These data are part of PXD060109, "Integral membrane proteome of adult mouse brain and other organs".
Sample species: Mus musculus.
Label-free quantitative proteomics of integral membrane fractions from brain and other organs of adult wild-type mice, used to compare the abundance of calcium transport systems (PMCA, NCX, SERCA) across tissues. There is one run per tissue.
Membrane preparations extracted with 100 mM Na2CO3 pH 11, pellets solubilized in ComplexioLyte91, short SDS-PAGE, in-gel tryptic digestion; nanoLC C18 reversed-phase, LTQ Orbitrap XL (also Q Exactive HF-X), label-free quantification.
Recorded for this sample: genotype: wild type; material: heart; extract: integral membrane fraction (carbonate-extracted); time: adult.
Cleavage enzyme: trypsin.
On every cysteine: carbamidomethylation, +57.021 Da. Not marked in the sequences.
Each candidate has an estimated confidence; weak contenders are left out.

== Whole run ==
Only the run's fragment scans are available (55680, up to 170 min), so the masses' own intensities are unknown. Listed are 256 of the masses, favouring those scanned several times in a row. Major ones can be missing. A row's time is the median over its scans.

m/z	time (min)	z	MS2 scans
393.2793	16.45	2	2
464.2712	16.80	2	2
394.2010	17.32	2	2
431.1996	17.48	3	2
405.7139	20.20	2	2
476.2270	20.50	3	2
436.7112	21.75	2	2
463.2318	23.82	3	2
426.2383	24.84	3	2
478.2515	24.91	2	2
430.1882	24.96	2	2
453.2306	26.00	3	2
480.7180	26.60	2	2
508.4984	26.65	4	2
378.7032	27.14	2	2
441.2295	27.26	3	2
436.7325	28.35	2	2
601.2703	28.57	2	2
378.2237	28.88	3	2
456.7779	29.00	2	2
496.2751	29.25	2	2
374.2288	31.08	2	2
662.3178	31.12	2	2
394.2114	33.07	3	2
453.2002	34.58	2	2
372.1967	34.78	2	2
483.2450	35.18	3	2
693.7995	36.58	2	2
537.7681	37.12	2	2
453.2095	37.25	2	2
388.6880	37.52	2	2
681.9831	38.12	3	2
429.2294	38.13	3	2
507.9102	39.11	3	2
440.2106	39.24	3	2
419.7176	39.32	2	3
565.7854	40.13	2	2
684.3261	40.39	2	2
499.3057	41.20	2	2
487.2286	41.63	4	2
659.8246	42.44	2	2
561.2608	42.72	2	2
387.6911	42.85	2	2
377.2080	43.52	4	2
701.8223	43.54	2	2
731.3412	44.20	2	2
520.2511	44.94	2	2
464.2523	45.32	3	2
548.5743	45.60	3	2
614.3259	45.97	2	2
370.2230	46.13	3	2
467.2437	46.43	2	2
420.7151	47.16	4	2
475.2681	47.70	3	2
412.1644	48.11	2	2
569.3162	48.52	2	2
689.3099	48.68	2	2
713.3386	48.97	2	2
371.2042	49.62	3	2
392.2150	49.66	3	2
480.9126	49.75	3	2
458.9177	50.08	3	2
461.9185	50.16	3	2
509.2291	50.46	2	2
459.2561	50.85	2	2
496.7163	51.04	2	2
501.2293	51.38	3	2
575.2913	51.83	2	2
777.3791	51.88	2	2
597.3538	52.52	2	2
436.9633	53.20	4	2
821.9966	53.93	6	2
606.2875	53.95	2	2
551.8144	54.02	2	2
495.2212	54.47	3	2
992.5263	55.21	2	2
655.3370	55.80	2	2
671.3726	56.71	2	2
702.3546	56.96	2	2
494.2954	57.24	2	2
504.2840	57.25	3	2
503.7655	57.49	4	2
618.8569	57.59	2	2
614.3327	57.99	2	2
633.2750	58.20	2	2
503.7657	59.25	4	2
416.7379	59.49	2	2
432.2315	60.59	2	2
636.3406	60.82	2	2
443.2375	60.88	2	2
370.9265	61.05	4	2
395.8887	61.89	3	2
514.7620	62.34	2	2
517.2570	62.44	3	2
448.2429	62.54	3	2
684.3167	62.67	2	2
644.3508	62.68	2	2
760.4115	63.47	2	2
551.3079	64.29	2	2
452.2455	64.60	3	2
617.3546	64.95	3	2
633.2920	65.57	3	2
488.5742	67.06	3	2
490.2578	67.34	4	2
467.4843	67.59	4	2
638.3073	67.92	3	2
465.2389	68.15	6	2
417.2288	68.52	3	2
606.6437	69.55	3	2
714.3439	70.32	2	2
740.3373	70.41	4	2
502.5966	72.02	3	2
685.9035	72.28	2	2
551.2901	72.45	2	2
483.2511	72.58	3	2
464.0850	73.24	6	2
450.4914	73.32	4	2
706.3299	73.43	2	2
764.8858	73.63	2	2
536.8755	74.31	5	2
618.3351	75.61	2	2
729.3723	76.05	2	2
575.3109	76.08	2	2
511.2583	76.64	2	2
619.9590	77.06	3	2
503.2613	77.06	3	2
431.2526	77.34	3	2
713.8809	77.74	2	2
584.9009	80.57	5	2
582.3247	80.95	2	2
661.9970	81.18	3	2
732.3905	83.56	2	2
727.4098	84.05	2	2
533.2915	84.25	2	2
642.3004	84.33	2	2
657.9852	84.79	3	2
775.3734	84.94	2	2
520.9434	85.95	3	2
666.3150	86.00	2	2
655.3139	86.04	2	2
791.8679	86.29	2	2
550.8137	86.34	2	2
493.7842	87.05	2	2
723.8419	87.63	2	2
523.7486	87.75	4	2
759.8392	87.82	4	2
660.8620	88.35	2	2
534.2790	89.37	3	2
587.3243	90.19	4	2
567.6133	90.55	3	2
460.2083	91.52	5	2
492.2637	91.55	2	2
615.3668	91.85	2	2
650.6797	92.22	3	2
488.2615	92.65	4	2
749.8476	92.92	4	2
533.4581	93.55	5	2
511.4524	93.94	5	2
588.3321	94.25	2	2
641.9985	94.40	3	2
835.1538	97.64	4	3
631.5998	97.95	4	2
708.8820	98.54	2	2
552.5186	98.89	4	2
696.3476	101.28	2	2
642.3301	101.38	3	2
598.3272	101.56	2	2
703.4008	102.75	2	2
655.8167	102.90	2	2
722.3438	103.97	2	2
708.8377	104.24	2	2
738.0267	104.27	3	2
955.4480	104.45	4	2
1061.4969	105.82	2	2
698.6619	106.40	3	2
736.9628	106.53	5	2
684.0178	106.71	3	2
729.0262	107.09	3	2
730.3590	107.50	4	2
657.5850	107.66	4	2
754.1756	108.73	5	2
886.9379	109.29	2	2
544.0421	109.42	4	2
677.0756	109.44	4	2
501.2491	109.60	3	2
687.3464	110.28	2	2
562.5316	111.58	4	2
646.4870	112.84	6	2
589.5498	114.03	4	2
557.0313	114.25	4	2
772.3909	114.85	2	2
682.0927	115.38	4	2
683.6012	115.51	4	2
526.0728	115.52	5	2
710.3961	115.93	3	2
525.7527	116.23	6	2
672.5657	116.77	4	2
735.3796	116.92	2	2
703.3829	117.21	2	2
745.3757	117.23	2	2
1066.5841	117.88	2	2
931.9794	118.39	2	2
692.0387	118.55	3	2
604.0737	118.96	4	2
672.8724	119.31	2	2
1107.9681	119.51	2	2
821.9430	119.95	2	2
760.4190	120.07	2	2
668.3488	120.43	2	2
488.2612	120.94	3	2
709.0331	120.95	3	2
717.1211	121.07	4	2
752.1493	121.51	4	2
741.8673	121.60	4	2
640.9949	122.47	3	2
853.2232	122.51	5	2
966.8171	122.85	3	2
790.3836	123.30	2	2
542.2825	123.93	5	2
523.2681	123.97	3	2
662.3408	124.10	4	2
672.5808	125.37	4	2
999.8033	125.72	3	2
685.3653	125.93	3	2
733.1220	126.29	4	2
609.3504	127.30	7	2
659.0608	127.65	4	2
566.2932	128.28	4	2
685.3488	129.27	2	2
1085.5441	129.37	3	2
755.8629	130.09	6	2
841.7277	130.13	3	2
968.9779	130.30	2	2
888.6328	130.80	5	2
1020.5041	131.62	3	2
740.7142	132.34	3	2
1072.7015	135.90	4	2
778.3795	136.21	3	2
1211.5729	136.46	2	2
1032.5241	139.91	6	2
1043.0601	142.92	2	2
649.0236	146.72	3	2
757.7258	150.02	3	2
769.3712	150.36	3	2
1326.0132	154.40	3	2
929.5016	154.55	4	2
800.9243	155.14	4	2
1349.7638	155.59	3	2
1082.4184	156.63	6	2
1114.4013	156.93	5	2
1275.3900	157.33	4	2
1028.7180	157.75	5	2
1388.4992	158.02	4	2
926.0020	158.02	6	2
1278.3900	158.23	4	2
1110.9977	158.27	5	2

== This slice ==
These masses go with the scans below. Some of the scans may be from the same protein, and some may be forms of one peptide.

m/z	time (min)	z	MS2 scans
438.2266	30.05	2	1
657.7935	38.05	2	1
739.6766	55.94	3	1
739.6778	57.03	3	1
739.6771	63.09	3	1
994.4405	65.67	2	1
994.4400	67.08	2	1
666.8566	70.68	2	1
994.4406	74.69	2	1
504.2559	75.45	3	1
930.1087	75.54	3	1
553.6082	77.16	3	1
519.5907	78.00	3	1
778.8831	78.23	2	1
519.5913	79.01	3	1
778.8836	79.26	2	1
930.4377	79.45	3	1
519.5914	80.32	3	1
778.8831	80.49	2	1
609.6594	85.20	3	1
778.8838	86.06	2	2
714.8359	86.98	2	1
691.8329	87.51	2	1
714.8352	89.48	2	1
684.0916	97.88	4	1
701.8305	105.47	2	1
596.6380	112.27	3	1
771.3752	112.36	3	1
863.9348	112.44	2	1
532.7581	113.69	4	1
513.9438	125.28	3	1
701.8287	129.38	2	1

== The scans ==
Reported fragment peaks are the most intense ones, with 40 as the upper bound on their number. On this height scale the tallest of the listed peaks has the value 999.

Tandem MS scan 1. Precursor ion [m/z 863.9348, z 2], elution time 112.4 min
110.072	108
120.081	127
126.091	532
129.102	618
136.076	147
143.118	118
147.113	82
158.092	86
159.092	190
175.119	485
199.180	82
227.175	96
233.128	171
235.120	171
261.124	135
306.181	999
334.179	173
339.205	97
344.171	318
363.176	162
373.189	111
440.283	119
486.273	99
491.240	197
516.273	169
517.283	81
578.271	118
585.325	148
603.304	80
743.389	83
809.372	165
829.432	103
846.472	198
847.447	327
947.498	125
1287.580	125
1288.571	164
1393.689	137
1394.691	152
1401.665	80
Peak annotations:
imm. F	120.081
y1-H2O	129.102
y1	147.113
b4	440.283
y5	516.273
y6	603.304
y12	1287.580
Hits:
1) (+27.99)-GLKLTFDSSFSPNTGK | unlikely, 30%
2) GLK(+27.99)LTFDSSFSPNTGK | unlikely, 5%
The peaks do not settle the modification site.

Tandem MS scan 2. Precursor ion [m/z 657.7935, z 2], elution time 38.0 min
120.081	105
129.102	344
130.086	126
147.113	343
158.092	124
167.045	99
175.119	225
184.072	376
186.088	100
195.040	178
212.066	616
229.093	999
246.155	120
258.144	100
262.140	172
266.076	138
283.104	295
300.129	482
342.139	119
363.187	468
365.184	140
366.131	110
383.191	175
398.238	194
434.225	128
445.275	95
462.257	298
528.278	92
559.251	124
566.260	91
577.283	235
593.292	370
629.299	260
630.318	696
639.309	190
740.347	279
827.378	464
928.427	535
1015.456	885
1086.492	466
Peak annotations:
y1-H2O	129.102
y1-NH3	130.086
y1	147.113
NA-CO internal	158.092
NA internal	186.088
b2-NH3	212.066
b2	229.093
y2	262.140
b3-NH3	283.104
b3	300.129
y3	363.187
SYD internal	366.131
y4	462.257
y5	577.283
y6	740.347
y7	827.378
y8	928.427
y9	1015.456
y10	1086.492
Hits:
1) NNASTSYDVTDK | confident, 99%

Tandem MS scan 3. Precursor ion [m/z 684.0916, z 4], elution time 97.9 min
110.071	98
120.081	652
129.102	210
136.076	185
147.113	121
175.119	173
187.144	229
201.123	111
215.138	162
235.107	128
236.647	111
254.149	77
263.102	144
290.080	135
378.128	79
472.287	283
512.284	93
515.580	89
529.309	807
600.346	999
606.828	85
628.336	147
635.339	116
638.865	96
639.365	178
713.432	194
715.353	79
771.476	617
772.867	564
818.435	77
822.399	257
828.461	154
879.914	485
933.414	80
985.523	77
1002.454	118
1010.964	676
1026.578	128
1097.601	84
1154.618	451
Peak annotations:
imm. H	110.071
imm. F	120.081
imm. Y	136.076
y1	175.119
SI internal	201.123
DF-CO internal	235.107
y4++	236.647
DF internal	263.102
DFD internal	378.128
y4	472.287
y5-NH3	512.284
b13+++	515.580
y5	529.309
y6	600.346
b10++	606.828
b11++	635.339
y7	713.432
b12++	715.353
b13++	772.867
b14++	822.399
y8	828.461
b15++	879.914
b8	985.523
b17-NH3++	1002.454
b17++	1010.964
Hits:
1) TGYKREHINLGCDVDFDIAGPSIR | confident, 99%

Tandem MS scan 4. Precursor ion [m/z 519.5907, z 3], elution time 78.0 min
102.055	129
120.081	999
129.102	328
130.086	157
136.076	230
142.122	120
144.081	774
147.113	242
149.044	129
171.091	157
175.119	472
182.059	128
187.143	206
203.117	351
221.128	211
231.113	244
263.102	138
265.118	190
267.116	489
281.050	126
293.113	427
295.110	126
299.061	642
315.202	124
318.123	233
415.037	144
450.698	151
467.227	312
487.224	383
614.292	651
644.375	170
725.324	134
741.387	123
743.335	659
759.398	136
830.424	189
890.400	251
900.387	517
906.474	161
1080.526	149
Peak annotations:
imm. F	120.081
y1-H2O	129.102
y1-NH3	130.086
y1	147.113
a2	187.143
y3-NH3	315.202
y6	644.375
y7-H2O	741.387
y7	759.398
y8	906.474
y10	1080.526
Hits:
1) LTFDSSFS(+27.99)PNTGKK | possible, 40%

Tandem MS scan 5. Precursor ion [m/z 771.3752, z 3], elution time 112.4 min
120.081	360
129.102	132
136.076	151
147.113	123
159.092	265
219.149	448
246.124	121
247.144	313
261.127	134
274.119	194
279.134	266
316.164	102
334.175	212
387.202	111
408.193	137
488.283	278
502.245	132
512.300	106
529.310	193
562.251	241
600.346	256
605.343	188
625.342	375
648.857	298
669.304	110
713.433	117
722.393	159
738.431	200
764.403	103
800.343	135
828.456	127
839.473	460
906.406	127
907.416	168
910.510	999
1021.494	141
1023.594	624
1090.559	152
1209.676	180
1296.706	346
Peak annotations: none
Hits: unknown

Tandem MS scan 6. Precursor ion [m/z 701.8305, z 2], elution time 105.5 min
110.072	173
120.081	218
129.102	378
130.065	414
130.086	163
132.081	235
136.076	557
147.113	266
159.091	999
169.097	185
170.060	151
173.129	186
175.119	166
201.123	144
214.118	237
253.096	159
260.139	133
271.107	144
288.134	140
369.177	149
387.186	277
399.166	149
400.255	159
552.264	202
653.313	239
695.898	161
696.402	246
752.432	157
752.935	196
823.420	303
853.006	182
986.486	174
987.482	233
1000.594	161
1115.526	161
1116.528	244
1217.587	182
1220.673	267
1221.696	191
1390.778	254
Peak annotations:
imm. F	120.081
y1-H2O	129.102
y1-NH3	130.086
imm. Y	136.076
y1	147.113
imm. W	159.091
a2	260.139
b2	288.134
y3-H2O	387.186
b3-H2O	399.166
y4	552.264
y5	653.313
y7	823.420
y8	986.486
y9	1115.526
Hits:
1) WTEYGLTFT(+27.99)EK | probable, 85%

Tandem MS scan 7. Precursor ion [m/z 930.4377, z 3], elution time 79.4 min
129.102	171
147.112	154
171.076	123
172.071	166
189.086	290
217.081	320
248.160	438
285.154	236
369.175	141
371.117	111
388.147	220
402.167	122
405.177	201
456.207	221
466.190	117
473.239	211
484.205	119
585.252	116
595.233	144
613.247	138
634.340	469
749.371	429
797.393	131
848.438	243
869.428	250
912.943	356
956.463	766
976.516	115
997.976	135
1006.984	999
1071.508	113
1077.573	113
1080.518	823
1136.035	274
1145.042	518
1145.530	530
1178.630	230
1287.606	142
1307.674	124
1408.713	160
Peak annotations:
y1-H2O	129.102
y1	147.112
NG internal	172.071
a2	189.086
b2	217.081
y2	248.160
NGL internal	285.154
b4-NH3	371.117
b4	388.147
b5-NH3	484.205
b6-NH3	613.247
y6	634.340
y7	749.371
y15++	797.393
y8	848.438
y17++	869.428
y18++	912.943
y19++	956.463
y9	976.516
y20-H2O++	997.976
y20++	1006.984
y21-H2O++	1071.508
y10	1077.573
y21++	1080.518
y22-H2O++	1136.035
y22++	1145.042
y11	1178.630
y12	1307.674
y13	1408.713
Hits:
1) SENGLEFTSSGSANTETTKVN(+0.98)GSLETK | confident, 99%

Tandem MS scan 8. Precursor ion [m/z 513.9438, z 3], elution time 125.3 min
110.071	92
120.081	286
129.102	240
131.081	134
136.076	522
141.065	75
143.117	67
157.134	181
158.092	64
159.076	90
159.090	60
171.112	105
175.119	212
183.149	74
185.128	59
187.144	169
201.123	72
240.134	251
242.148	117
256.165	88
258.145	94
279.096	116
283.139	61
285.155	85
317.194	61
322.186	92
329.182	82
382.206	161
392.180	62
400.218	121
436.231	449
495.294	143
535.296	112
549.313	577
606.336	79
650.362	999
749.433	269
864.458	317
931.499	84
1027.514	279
Peak annotations:
imm. F	120.081
a2	131.081
imm. Y	136.076
b2-H2O	141.065
VA-CO internal	143.117
AI-CO internal	157.134
y1-NH3	158.092
b2	159.076
VA internal	171.112
y1	175.119
AI internal	185.128
TV internal	201.123
b3-H2O	240.134
VAA internal	242.148
AAI internal	256.165
b3	258.145
YD internal	279.096
y2	322.186
b4	329.182
b5-H2O	382.206
IYD internal	392.180
b5	400.218
y3	436.231
b6-H2O	495.294
y4	549.313
y5	650.362
y6	749.433
y7	864.458
y8	1027.514
Hits:
1) GTVAAIYDVTLNFR | confident, 99%

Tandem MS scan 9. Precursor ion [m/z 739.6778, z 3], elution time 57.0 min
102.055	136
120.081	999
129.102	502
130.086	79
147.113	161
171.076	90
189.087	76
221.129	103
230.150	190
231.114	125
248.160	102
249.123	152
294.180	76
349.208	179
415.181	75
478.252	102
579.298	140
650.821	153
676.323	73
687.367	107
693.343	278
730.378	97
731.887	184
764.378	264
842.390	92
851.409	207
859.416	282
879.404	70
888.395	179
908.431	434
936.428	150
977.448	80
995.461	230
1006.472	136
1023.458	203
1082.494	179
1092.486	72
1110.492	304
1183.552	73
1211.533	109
Peak annotations:
imm. E	102.055
imm. F	120.081
y1-H2O	129.102
y1-NH3	130.086
y1	147.113
FT-CO internal	221.129
b2	230.150
y4-NH3++	231.114
y2	248.160
FT internal	249.123
y3	349.208
y4	478.252
y5	579.298
y6	693.343
b7	730.378
y7	764.378
b8-NH3	842.390
y8	851.409
b8	859.416
y9	908.431
y10-H2O	977.448
y10	995.461
y11-H2O	1092.486
y11	1110.492
y12	1211.533
Hits:
1) TKSENGLEFTS(+27.99)SGSANTETTK | possible, 45%
2) TKSENGLEFTSSGS(+27.99)ANTETTK | unlikely, 20%
3) TKSENGLEFTSS(+27.99)GSANTETTK | unlikely, 15%
4) TKSENGLEFT(+27.99)SSGSANTETTK | unlikely, 10%
The peaks do not settle the modification site.

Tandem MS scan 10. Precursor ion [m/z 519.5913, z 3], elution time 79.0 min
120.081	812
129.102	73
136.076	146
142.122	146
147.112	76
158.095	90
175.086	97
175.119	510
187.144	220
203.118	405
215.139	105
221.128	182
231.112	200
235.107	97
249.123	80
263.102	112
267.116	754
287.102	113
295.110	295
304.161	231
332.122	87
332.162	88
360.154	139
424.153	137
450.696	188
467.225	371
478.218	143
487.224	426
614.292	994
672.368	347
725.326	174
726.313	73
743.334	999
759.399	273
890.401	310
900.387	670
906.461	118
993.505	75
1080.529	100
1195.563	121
Peak annotations:
imm. F	120.081
y1-H2O	129.102
y1	147.112
a2	187.144
b2	215.139
FSP internal	332.162
y6	672.368
y7	759.399
y8	906.461
y9	993.505
y10	1080.529
y11	1195.563
Hits:
1) LTFDSSFSPNT(+27.99)GKK | likely, 65%

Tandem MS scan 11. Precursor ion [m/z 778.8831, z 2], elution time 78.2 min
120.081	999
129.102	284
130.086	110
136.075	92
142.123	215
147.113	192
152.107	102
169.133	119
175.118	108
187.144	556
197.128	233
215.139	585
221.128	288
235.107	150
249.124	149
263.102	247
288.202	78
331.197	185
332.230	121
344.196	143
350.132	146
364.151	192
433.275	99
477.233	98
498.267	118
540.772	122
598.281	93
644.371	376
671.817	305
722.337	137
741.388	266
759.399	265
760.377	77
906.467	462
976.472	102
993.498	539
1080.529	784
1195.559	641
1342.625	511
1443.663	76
Peak annotations:
imm. F	120.081
y1-H2O	129.102
y1-NH3	130.086
y1	147.113
a2	187.144
b2-H2O	197.128
b2	215.139
TF-CO internal	221.128
SF internal	235.107
TF internal	249.124
FD internal	263.102
y3	332.230
b3-H2O	344.196
FDS internal	350.132
TFD internal	364.151
y4	433.275
b4	477.233
PNTGK internal	498.267
y10++	540.772
y11++	598.281
y6	644.371
y12++	671.817
y13++	722.337
y7-H2O	741.388
y7	759.399
y8	906.467
y9-NH3	976.472
y9	993.498
y10	1080.529
y11	1195.559
y12	1342.625
y13	1443.663
Hits:
1) LTFDSSFS(+27.99)PNTGKK | probable, 90%

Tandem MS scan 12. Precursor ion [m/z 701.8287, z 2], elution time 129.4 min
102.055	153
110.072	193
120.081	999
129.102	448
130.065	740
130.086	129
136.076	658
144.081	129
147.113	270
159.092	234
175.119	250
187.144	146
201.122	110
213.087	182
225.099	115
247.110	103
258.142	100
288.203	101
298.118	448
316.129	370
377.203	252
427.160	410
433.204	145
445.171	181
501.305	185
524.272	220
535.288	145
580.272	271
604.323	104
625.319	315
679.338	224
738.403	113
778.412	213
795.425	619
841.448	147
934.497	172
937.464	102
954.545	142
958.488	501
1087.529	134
Peak annotations:
imm. E	102.055
imm. F	120.081
y1-H2O	129.102
y1-NH3	130.086
imm. Y	136.076
y1	147.113
imm. W	159.092
y2-H2O	258.142
b2-H2O	298.118
b2	316.129
y3	377.203
b3-H2O	427.160
b3	445.171
y4	524.272
y5	625.319
y6	738.403
y7	795.425
y8	958.488
y9	1087.529
Hits:
1) (+27.99)-WTEYGLTFTEK | probable, 90%

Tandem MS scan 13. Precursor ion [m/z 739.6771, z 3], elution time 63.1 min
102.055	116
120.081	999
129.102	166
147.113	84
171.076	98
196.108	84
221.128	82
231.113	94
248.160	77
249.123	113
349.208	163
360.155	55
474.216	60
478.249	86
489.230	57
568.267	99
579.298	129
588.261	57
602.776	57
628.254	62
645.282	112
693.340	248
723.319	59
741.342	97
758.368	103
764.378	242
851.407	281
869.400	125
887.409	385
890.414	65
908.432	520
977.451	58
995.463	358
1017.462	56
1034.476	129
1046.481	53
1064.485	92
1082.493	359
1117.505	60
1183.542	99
Peak annotations:
a1	102.055
imm. F	120.081
y1-H2O	129.102
y1	147.113
FT-CO internal	221.128
y4-NH3++	231.113
y2	248.160
FT internal	249.123
y3	349.208
b4	474.216
y4	478.249
y10-H2O++	489.230
b10++	568.267
y5	579.298
b5	588.261
b11-H2O++	602.776
b6-NH3	628.254
b6	645.282
y6	693.340
b7-NH3	741.342
b7	758.368
y7	764.378
y8	851.407
b8-H2O	869.400
b8	887.409
y9-H2O	890.414
y9	908.432
y10-H2O	977.451
y10	995.463
b9	1034.476
y11-H2O	1064.485
y11	1082.493
b10-H2O	1117.505
y12	1183.542
Hits:
1) (+27.99)-TKSENGLEFTSSGSANTETTK | possible, 45%
2) TKS(+27.99)ENGLEFTSSGSANTETTK | unlikely, 30%
3) T(+27.99)KSENGLEFTSSGSANTETTK | unlikely, 15%
The peaks do not settle the modification site.

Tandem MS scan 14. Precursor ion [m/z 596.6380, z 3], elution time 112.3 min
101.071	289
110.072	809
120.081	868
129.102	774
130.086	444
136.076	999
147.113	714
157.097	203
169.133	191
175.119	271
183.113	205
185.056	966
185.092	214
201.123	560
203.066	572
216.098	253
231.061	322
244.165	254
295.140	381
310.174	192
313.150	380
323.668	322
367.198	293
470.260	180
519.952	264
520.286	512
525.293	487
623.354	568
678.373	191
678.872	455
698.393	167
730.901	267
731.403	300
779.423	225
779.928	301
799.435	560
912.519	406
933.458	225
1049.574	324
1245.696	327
Peak annotations:
imm. Q	101.071
imm. H	110.072
imm. F	120.081
y1-H2O	129.102
y1-NH3	130.086
imm. Y	136.076
y1	147.113
PS-CO internal	157.097
PS internal	185.092
a2	203.066
SQ internal	216.098
b2	231.061
PSQ-H2O internal	295.140
y2	310.174
PSQ internal	313.150
y3	367.198
y14+++	519.952
y9++	525.293
y11++	623.354
y12-H2O++	678.373
y12-NH3++	678.872
y6	698.393
y13++	730.901
y13++ iso1	731.403
y14++	779.423
y14++ iso1	779.928
y7	799.435
y8	912.519
y9	1049.574
y11	1245.696
Hits:
1) DDPSQPVHLTAFLGYK | confident, 99%

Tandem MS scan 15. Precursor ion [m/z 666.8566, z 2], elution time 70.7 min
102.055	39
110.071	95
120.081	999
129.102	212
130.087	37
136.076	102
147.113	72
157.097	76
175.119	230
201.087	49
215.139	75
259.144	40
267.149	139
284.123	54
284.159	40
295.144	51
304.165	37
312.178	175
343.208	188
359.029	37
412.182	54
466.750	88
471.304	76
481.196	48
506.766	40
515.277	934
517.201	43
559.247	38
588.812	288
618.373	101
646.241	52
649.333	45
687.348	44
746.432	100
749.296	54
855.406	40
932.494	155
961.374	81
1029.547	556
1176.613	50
Peak annotations:
imm. E	102.055
imm. F	120.081
a2	129.102
b2	157.097
y1	175.119
PGE internal	284.123
b3	304.165
y3	343.208
PGEQ internal	412.182
y8++	466.750
y4	471.304
y9-NH3++	506.766
y9++	515.277
PGEQF internal	559.247
y10++	588.812
y5	618.373
PGEQFK internal	687.348
y6	746.432
y8	932.494
y9	1029.547
y10	1176.613
Hits:
1) GVFPGEQFKPAR | confident, 99%

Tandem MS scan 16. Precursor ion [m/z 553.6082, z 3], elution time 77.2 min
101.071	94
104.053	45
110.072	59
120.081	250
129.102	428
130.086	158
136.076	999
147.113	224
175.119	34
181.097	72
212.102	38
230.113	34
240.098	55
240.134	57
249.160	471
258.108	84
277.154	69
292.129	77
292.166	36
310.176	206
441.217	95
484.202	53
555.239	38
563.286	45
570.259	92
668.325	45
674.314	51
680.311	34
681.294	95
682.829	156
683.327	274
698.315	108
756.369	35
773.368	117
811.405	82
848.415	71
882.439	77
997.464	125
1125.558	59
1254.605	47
Peak annotations:
imm. Q	101.071
imm. M	104.053
y1-H2O	129.102
y1-NH3	130.086
imm. Y	136.076
y1	147.113
QE-CO internal	230.113
QE-H2O internal	240.098
a2	249.160
QE internal	258.108
b2	277.154
YQ internal	292.129
y2-H2O	292.166
y2	310.176
y3	441.217
y9++	563.286
y4	570.259
y5-H2O	680.311
y5-NH3	681.294
y11-H2O++	682.829
y11-NH3++	683.327
y5	698.315
y12++	773.368
y6	811.405
b7	848.415
y7	882.439
y8	997.464
y9	1125.558
y10	1254.605
Hits:
1) LYQEKDALQEMYK | confident, 99%

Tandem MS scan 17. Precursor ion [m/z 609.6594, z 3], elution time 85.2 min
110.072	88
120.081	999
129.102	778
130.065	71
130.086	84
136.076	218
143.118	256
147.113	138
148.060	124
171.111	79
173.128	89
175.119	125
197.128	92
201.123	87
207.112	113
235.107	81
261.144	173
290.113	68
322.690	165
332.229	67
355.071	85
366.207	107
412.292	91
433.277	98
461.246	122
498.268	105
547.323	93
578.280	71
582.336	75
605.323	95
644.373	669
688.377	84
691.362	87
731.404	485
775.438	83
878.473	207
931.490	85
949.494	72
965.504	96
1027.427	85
Compared with scan 11, the neutral mass is about 270.20 Da heavier. Shared peaks include scan 11's y1, y3, y4 and y6.
Peak annotations:
imm. F	120.081
y1-H2O	129.102
y1-NH3	130.086
a2	143.118
y1	147.113
b2	171.111
SF-CO internal	207.112
SF internal	235.107
y6++	322.690
y3	332.229
y7++	366.207
b4	412.292
y4	433.277
PNTGK internal	498.268
y5	547.323
y6	644.373
y7	731.404
b7	775.438
y8	878.473
b9-H2O	931.490
b9	949.494
y9	965.504
Hits:
1) GLKLTFDSSFSPNTGKK | confident, 99%

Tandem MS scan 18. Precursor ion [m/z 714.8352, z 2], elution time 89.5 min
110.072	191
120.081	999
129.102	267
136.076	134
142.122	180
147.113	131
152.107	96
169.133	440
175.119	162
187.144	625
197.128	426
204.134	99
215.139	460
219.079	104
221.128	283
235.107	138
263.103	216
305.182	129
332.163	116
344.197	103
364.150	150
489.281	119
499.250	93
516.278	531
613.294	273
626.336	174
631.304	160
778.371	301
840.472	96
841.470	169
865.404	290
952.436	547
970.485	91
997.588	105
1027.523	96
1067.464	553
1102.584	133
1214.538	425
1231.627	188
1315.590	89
Compared with scan 11, the neutral mass is about 128.10 Da lighter. Shared peaks include scan 11's b2 and y1. Shifted by that mass: scan 11's y3 to 204.134 (y2 here), y4 to 305.182 (y3 here), y6 to 516.278 (y5 here), y7 to 631.304 (y6 here), y8 to 778.371 (y7 here).
Peak annotations:
imm. F	120.081
y1-H2O	129.102
y1	147.113
a2	187.144
b2-H2O	197.128
y2	204.134
b2	215.139
SF internal	235.107
FD internal	263.103
y3	305.182
b3-H2O	344.197
TFD internal	364.150
y5-NH3	499.250
y5	516.278
y6-H2O	613.294
y6	631.304
y7	778.371
y8	865.404
y9	952.436
y10	1067.464
y11	1214.538
y12	1315.590
Hits:
1) LTFDSSFS(+27.99)PNTGK | probable, 90%

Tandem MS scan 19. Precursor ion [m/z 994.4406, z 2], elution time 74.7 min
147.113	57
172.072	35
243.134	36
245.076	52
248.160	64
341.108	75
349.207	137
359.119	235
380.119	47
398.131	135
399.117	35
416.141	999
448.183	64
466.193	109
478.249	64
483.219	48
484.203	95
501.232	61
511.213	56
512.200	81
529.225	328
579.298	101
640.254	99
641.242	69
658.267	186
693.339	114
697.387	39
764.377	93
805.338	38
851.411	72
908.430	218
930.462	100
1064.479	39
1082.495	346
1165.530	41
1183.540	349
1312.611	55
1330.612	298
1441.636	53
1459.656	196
Peak annotations:
y1	147.113
NG internal	172.072
LE internal	243.134
b2	245.076
y2	248.160
b3-H2O	341.108
y3	349.207
b3	359.119
b4-H2O	398.131
b4-NH3	399.117
b4	416.141
y4	478.249
a5	501.232
b5-H2O	511.213
b5-NH3	512.200
b5	529.225
y5	579.298
b6-H2O	640.254
b6-NH3	641.242
b6	658.267
y6	693.339
y7	764.377
b7	805.338
y8	851.411
y9	908.430
y11-H2O	1064.479
y11	1082.495
y12-H2O	1165.530
y12	1183.540
y13-H2O	1312.611
y13	1330.612
y14-H2O	1441.636
y14	1459.656
Hits:
1) S(+27.99)ENGLEFTSSGSANTETTK | likely, 70%
2) (+27.99)-SENGLEFTSSGSANTETTK | unlikely, 15%
The peaks do not settle the modification site.

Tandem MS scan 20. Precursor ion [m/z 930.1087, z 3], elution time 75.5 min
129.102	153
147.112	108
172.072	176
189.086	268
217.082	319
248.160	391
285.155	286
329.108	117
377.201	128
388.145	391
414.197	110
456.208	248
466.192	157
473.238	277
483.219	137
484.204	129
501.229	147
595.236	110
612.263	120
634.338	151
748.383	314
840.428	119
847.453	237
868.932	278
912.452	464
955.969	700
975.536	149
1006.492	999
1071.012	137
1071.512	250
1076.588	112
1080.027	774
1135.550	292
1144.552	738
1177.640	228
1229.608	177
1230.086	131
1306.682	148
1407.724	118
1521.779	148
Relative to scan 7, the neutral mass is about 0.99 Da lighter. Shared peaks include that scan's b2, b4, y1, y2 and y6. Shifted by that mass: scan 7's y7 to 748.383, y8 to 847.453, y9 to 975.536, y10 to 1076.588, y11 to 1177.640.
Peak annotations:
y1-H2O	129.102
y1	147.112
NG internal	172.072
a2	189.086
b2	217.082
y2	248.160
NGL internal	285.155
y3	377.201
b4	388.145
ENGL internal	414.197
a5	473.238
b5-H2O	483.219
b5-NH3	484.204
b5	501.229
b6-H2O	612.263
y6	634.338
y7	748.383
y16++	840.428
y8	847.453
y17++	868.932
y18++	912.452
y19++	955.969
y9	975.536
y20++	1006.492
y21-H2O++	1071.012
y21-NH3++	1071.512
y10	1076.588
y21++	1080.027
y22-H2O++	1135.550
y22++	1144.552
y11	1177.640
y24++	1229.608
y12	1306.682
y13	1407.724
y14	1521.779
Hits:
1) SENGLEFTSSGSANTETTKVNGSLETK | confident, 99%

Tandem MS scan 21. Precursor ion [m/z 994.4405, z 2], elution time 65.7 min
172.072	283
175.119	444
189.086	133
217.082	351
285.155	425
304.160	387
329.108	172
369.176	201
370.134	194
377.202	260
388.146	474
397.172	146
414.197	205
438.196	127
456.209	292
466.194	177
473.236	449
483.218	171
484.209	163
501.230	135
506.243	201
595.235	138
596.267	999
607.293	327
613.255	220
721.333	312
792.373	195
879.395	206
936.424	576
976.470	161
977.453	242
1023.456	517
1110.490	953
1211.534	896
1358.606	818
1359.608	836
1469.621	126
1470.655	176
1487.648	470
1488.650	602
Peak annotations:
NG internal	172.072
a2	189.086
b2	217.082
NGL internal	285.155
b4-H2O	370.134
y3	377.202
b4	388.146
ENGL internal	414.197
a5	473.236
b5-H2O	483.218
b5	501.230
y4	506.243
y5	607.293
y6	721.333
y7	792.373
y9	936.424
y10	1023.456
y11	1110.490
y12	1211.534
y13	1358.606
y13 iso1	1359.608
y14	1487.648
y14 iso1	1488.650
Hits:
1) SENGLEFTSSGSANTETT(+27.99)K | possible, 45%
2) SENGLEFTSSGSANTET(+27.99)TK | possible, 45%
The peaks do not settle the modification site.

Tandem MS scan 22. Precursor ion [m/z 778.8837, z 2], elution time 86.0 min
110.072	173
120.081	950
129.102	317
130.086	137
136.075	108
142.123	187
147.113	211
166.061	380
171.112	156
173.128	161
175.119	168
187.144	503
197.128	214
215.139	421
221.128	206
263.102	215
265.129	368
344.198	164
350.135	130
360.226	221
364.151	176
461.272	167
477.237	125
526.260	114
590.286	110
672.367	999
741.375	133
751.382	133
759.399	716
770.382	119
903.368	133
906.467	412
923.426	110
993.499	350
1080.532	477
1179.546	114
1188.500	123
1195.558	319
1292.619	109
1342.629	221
The same precursor as scan 11, but 8 min later. A modification may sit on another residue here, which would move the fragments between the two sites. The peaks in common include scan 11's b4, y1, y7, y8, y9, y10, y11 and y12.
Peak annotations:
imm. F	120.081
y1-H2O	129.102
y1-NH3	130.086
y1	147.113
a2	187.144
b2-H2O	197.128
b2	215.139
FD internal	263.102
b3-H2O	344.198
FDS internal	350.135
y3	360.226
TFD internal	364.151
y4	461.272
b4	477.237
PNTGK(+27.99) internal	526.260
y6	672.367
y7	759.399
y8	906.467
y9	993.499
y10	1080.532
y11	1195.558
y12	1342.629
Hits:
1) LTFDSSFSPNTGK(+27.99)K | probable, 85%

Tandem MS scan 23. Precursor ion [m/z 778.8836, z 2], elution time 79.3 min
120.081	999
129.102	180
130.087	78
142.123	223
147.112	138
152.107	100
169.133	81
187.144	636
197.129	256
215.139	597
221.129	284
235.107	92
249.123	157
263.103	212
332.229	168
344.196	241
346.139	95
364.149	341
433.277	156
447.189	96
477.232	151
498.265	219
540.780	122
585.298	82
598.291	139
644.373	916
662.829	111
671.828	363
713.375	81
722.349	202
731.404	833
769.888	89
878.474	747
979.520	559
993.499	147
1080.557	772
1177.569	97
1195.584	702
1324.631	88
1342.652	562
Same precursor as scan 22, but 7 min earlier. A modification may sit on another residue here, which would move the fragments between the two sites. Shared peaks include scan 22's b2, b4, y1, y9 and y12.
Peak annotations:
imm. F	120.081
y1-H2O	129.102
y1-NH3	130.087
y1	147.112
a2	187.144
b2-H2O	197.129
b2	215.139
TF-CO internal	221.129
FS internal	235.107
TF internal	249.123
FD internal	263.103
y3	332.229
b3-H2O	344.196
TFD-H2O internal	346.139
TFD internal	364.149
y4	433.277
S(+27.99)FSP internal	447.189
b4	477.232
PNTGK internal	498.265
y10++	540.780
y11++	598.291
y6	644.373
y12++	671.828
y13++	722.349
y7	731.404
precursor-H2O++	769.888
y8	878.474
y9	993.499
y11-H2O	1177.569
y12-H2O	1324.631
y12	1342.652
Hits:
1) LTFDSS(+27.99)FSPNTGKK | probable, 90%

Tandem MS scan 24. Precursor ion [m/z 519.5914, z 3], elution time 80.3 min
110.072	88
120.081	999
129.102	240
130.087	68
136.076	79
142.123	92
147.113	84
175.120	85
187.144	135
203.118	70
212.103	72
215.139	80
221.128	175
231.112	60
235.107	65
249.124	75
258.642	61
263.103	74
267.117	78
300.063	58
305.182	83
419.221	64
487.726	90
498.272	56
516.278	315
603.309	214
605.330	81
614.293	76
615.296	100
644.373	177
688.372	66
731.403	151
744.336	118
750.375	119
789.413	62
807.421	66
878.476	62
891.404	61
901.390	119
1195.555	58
Peak annotations:
imm. F	120.081
y1-H2O	129.102
y1-NH3	130.087
y1	147.113
a2	187.144
b2	215.139
y6	644.373
y7	731.403
y8	878.476
y11	1195.555
Hits:
1) LTFDS(+27.99)SFSPNTGKK | unlikely, 20%
2) LTFDSS(+27.99)FSPNTGKK | unlikely, 20%
The peaks do not settle the modification site.

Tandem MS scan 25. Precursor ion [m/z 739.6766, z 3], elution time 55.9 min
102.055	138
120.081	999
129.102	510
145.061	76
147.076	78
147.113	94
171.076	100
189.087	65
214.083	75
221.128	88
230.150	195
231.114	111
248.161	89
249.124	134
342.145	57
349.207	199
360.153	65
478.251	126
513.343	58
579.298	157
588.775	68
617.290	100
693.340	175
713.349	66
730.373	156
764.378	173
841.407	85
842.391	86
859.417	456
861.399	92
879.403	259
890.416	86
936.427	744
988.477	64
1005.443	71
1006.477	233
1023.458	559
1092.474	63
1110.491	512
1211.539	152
Peak annotations:
imm. E	102.055
imm. F	120.081
y1-H2O	129.102
SG internal	145.061
y1	147.113
TS-H2O internal	171.076
TS internal	189.087
FT-CO internal	221.128
b2	230.150
y4-NH3++	231.114
y2	248.161
FT internal	249.124
y3	349.207
y4	478.251
y5	579.298
b11-H2O++	588.775
b6	617.290
y6	693.340
b7-NH3	713.349
b7	730.373
y7	764.378
b8-H2O	841.407
b8-NH3	842.391
b8	859.417
y8-H2O	861.399
y8	879.403
y9	936.427
b9-H2O	988.477
y10-H2O	1005.443
b9	1006.477
y10	1023.458
y11-H2O	1092.474
y11	1110.491
y12	1211.539
Hits:
1) TKSENGLEFTSSGS(+27.99)ANTETTK | probable, 90%

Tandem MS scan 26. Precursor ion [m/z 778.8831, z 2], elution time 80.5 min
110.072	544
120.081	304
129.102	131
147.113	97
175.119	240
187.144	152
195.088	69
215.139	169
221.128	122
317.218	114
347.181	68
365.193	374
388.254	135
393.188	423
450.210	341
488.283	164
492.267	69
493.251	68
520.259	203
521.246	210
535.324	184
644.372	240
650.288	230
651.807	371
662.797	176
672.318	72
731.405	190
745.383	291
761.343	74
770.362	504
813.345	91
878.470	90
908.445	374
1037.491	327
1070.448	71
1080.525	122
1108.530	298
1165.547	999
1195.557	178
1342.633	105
Peak annotations:
imm. F	120.081
y1-H2O	129.102
y1	147.113
a2	187.144
b2	215.139
y6	644.372
y7	731.405
precursor-NH3++	770.362
y8	878.470
y10	1080.525
y11	1195.557
y12	1342.633
Hits:
1) LTFDS(+27.99)SFSPNTGKK | possible, 45%
2) LTFDSS(+27.99)FSPNTGKK | possible, 45%
The peaks do not settle the modification site.

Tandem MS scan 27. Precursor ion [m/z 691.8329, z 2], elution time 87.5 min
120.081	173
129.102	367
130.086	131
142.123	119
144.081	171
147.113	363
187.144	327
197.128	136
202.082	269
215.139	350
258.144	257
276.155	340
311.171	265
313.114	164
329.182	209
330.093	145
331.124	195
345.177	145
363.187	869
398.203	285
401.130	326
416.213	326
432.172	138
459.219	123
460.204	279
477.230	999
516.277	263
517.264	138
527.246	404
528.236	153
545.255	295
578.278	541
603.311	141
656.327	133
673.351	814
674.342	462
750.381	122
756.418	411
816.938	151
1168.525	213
Relative to scan 18, the neutral mass is about 46.00 Da lighter. Recurring here: that scan's b2, y1 and y5. Shifted by that mass: scan 18's y11 to 1168.525.
Peak annotations:
imm. F	120.081
y1-H2O	129.102
y1-NH3	130.086
y1	147.113
a2	187.144
b2-H2O	197.128
b2	215.139
b4	459.219
y5	516.277
y6	603.311
y7	750.381
y11	1168.525
Hits:
1) LTFD(-18.01)SSFSPNTGK | possible, 60%
2) LTFDS(-18.01)SFSPNTGK | unlikely, 15%
3) LTFDSS(-18.01)FSPNTGK | unlikely, 10%
The peaks do not settle the modification site.

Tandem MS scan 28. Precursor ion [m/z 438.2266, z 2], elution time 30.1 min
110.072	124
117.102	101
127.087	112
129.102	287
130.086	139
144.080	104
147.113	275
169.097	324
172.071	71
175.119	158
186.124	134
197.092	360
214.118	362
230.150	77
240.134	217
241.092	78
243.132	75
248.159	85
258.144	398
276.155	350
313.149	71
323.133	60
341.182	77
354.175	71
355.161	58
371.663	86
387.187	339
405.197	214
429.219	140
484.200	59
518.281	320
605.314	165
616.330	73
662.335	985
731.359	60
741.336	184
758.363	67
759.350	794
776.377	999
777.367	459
Peak annotations:
y1-H2O	129.102
y1-NH3	130.086
y1	147.113
NG internal	172.071
a2	186.124
b2-NH3	197.092
b2	214.118
LE internal	243.132
y2-H2O	258.144
y2	276.155
y3-H2O	387.187
y3	405.197
precursor-H2O++	429.219
y4	518.281
y5	605.314
y6	662.335
y7-H2O	758.363
y7-NH3	759.350
y7	776.377
Hits:
1) VNGSLET(+27.99)K | probable, 90%

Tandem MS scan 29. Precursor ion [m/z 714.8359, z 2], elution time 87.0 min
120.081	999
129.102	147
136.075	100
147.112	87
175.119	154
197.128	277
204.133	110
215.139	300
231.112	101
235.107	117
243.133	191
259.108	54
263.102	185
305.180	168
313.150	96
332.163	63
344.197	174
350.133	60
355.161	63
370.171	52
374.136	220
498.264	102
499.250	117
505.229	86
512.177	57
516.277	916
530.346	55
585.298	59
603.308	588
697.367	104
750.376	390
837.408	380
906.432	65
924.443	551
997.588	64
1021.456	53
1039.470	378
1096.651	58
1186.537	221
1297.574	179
The same precursor as scan 18, but 2 min earlier. A modification may sit on another residue here, which would move the fragments between the two sites. Shared peaks include that scan's y1, y2, y3 and y5.
Peak annotations:
imm. F	120.081
y1-H2O	129.102
y1	147.112
y2	204.133
a2	215.139
SF internal	235.107
b2	243.133
FD internal	263.102
y3	305.180
PNT internal	313.150
FDS internal	350.133
PNTG internal	370.171
y5-H2O	498.264
y5-NH3	499.250
b4	505.229
y5	516.277
y6-H2O	585.298
y6	603.308
y7	750.376
y8	837.408
y9-H2O	906.432
y9	924.443
y10-H2O	1021.456
y10	1039.470
y11	1186.537
Hits:
1) (+27.99)-LTFDSSFSPNTGK | likely, 80%
2) LT(+27.99)FDSSFSPNTGK | unlikely, 10%
The peaks do not settle the modification site.

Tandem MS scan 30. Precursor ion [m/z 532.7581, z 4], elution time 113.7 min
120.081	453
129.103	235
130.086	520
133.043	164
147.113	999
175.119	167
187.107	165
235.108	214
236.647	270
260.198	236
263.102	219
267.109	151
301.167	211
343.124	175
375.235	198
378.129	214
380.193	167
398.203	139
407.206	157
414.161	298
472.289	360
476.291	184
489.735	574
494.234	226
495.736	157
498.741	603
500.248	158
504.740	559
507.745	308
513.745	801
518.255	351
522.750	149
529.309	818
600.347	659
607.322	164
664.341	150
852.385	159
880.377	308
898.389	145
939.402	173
Compared with scan 3, this peptide measures about 605.33 Da lighter. Shared peaks include scan 3's y1, y4, y4++, y5 and y6. Shifted by that mass: scan 3's b8 to 380.193 (b3 here).
Peak annotations:
imm. F	120.081
imm. C(cam)	133.043
y1	175.119
y4++	236.647
b2	267.109
y3	375.235
DFD internal	378.129
b3	380.193
y4	472.289
b4	494.234
y5	529.309
y6	600.347
b5	607.322
b6	664.341
b8	939.402
Hits:
1) EHINLGCDVDFDIAGPSIR | confident, 99%

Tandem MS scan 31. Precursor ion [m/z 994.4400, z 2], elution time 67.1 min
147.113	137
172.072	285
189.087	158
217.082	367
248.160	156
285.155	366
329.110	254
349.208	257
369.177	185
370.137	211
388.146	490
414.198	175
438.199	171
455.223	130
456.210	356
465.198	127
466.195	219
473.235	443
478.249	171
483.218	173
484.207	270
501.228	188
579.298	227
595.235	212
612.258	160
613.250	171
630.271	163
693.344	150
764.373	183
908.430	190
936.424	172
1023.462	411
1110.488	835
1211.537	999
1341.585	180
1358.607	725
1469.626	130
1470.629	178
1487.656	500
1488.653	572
Peak annotations:
y1	147.113
NG internal	172.072
a2	189.087
b2	217.082
y2	248.160
NGL internal	285.155
y3	349.208
b4-H2O	370.137
b4	388.146
ENGL internal	414.198
EFTS internal	465.198
a5	473.235
y4	478.249
b5-H2O	483.218
b5-NH3	484.207
b5	501.228
y5	579.298
b6-H2O	612.258
b6-NH3	613.250
b6	630.271
y6	693.344
y7	764.373
y9	908.430
y10	1023.462
y11	1110.488
y12	1211.537
y13-NH3	1341.585
y13	1358.607
y14-H2O	1469.626
y14-NH3	1470.629
y14	1487.656
y14 iso1	1488.653
Hits:
1) SENGLEFTSS(+27.99)GSANTETTK | possible, 45%
2) SENGLEFTSSGS(+27.99)ANTETTK | unlikely, 35%
3) SENGLEFTS(+27.99)SGSANTETTK | unlikely, 5%
The peaks do not settle the modification site.

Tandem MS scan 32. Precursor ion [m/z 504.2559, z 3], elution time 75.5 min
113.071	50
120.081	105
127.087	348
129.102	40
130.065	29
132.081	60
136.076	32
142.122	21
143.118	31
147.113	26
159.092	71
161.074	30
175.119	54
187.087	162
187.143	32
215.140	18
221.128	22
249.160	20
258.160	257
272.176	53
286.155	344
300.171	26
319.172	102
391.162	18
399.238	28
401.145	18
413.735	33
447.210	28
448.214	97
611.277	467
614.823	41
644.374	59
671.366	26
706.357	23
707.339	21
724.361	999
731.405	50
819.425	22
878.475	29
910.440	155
Peak annotations:
imm. F	120.081
y1-H2O	129.102
y1	147.113
a2	187.143
b2	215.140
y6	644.374
y7	731.405
y8	878.475
Hits:
1) LTFD(-18.01)SSFSPNTGKK | unlikely, 20%
2) LTFDS(-18.01)SFSPNTGKK | unlikely, 10%
3) LTFDSS(-18.01)FSPNTGKK | unlikely, 10%
The peaks do not settle the modification site.

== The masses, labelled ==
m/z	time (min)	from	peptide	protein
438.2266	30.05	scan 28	VNGSLET(+27.99)K	Vdac1
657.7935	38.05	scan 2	NNASTSYDVTDK	Rpl3l
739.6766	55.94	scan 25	TKSENGLEFTSSGS(+27.99)ANTETTK	Vdac1
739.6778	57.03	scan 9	TKSENGLEFTS(+27.99)SGSANTETTK (site uncertain)	Vdac1
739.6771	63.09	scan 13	(+27.99)-TKSENGLEFTSSGSANTETTK (site uncertain)	Vdac1
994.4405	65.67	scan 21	SENGLEFTSSGSANTETT(+27.99)K (site uncertain)	Vdac1
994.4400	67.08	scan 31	SENGLEFTSS(+27.99)GSANTETTK (site uncertain)	Vdac1
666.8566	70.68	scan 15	GVFPGEQFKPAR	Agpat3
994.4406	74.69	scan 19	S(+27.99)ENGLEFTSSGSANTETTK (site uncertain)	Vdac1
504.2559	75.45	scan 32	LTFD(-18.01)SSFSPNTGKK (only a guess)	Vdac1, if the peptide is right
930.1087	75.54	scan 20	SENGLEFTSSGSANTETTKVNGSLETK	Vdac1
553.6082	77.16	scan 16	LYQEKDALQEMYK	Agpat3
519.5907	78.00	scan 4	LTFDSSFS(+27.99)PNTGKK (only a guess)	Vdac1, if the peptide is right
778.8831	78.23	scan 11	LTFDSSFS(+27.99)PNTGKK	Vdac1
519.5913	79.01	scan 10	LTFDSSFSPNT(+27.99)GKK (uncertain)	Vdac1, if the peptide is right
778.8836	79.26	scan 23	LTFDSS(+27.99)FSPNTGKK	Vdac1
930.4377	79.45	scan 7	SENGLEFTSSGSANTETTKVN(+0.98)GSLETK	Vdac1
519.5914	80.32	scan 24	LTFDS(+27.99)SFSPNTGKK (only a guess)	Vdac1, if the peptide is right
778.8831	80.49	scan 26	LTFDS(+27.99)SFSPNTGKK (site uncertain)	Vdac1
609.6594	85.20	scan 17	GLKLTFDSSFSPNTGKK	Vdac1
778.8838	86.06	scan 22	LTFDSSFSPNTGK(+27.99)K	Vdac1
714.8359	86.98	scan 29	(+27.99)-LTFDSSFSPNTGK (site uncertain)	Vdac1
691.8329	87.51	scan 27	LTFD(-18.01)SSFSPNTGK (site uncertain)	Vdac1
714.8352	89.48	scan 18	LTFDSSFS(+27.99)PNTGK	Vdac1
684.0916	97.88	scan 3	TGYKREHINLGCDVDFDIAGPSIR	Vdac1
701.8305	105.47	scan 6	WTEYGLTFT(+27.99)EK	Vdac1
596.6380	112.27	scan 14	DDPSQPVHLTAFLGYK	Rpl3l
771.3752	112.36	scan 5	no label	-
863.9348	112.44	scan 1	(+27.99)-GLKLTFDSSFSPNTGK (only a guess)	Vdac1, if the peptide is right
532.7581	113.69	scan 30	EHINLGCDVDFDIAGPSIR	Vdac1
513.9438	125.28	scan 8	GTVAAIYDVTLNFR	Agpat3
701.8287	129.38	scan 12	(+27.99)-WTEYGLTFTEK	Vdac1

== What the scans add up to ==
- Scans 2 and 14: 2 peptides of Large ribosomal subunit protein uL3-like (Rpl3l, E9PWZ3). These scans cover residues 35-50 and 301-312 of its 407 residues.
- Scans 3, 6, 7, 9, 11, 12, 13, 17, 18, 19, 20, 21, 22, 23, 25, 26, 27, 28, 29, 30 and 31: 10 peptides of Non-selective voltage-gated ion channel VDAC1 (Vdac1, Q60932). These scans cover residues 46-74, 77-87, 107-123 and 129-152 of its 296 residues. Scans 1, 4, 10, 24 and 32 may belong here too.
- Scans 8, 15 and 16: 3 peptides of 1-acyl-sn-glycerol-3-phosphate acyltransferase gamma (Agpat3, Q9D517). These scans cover residues 220-233, 277-289 and 292-303 of its 376 residues.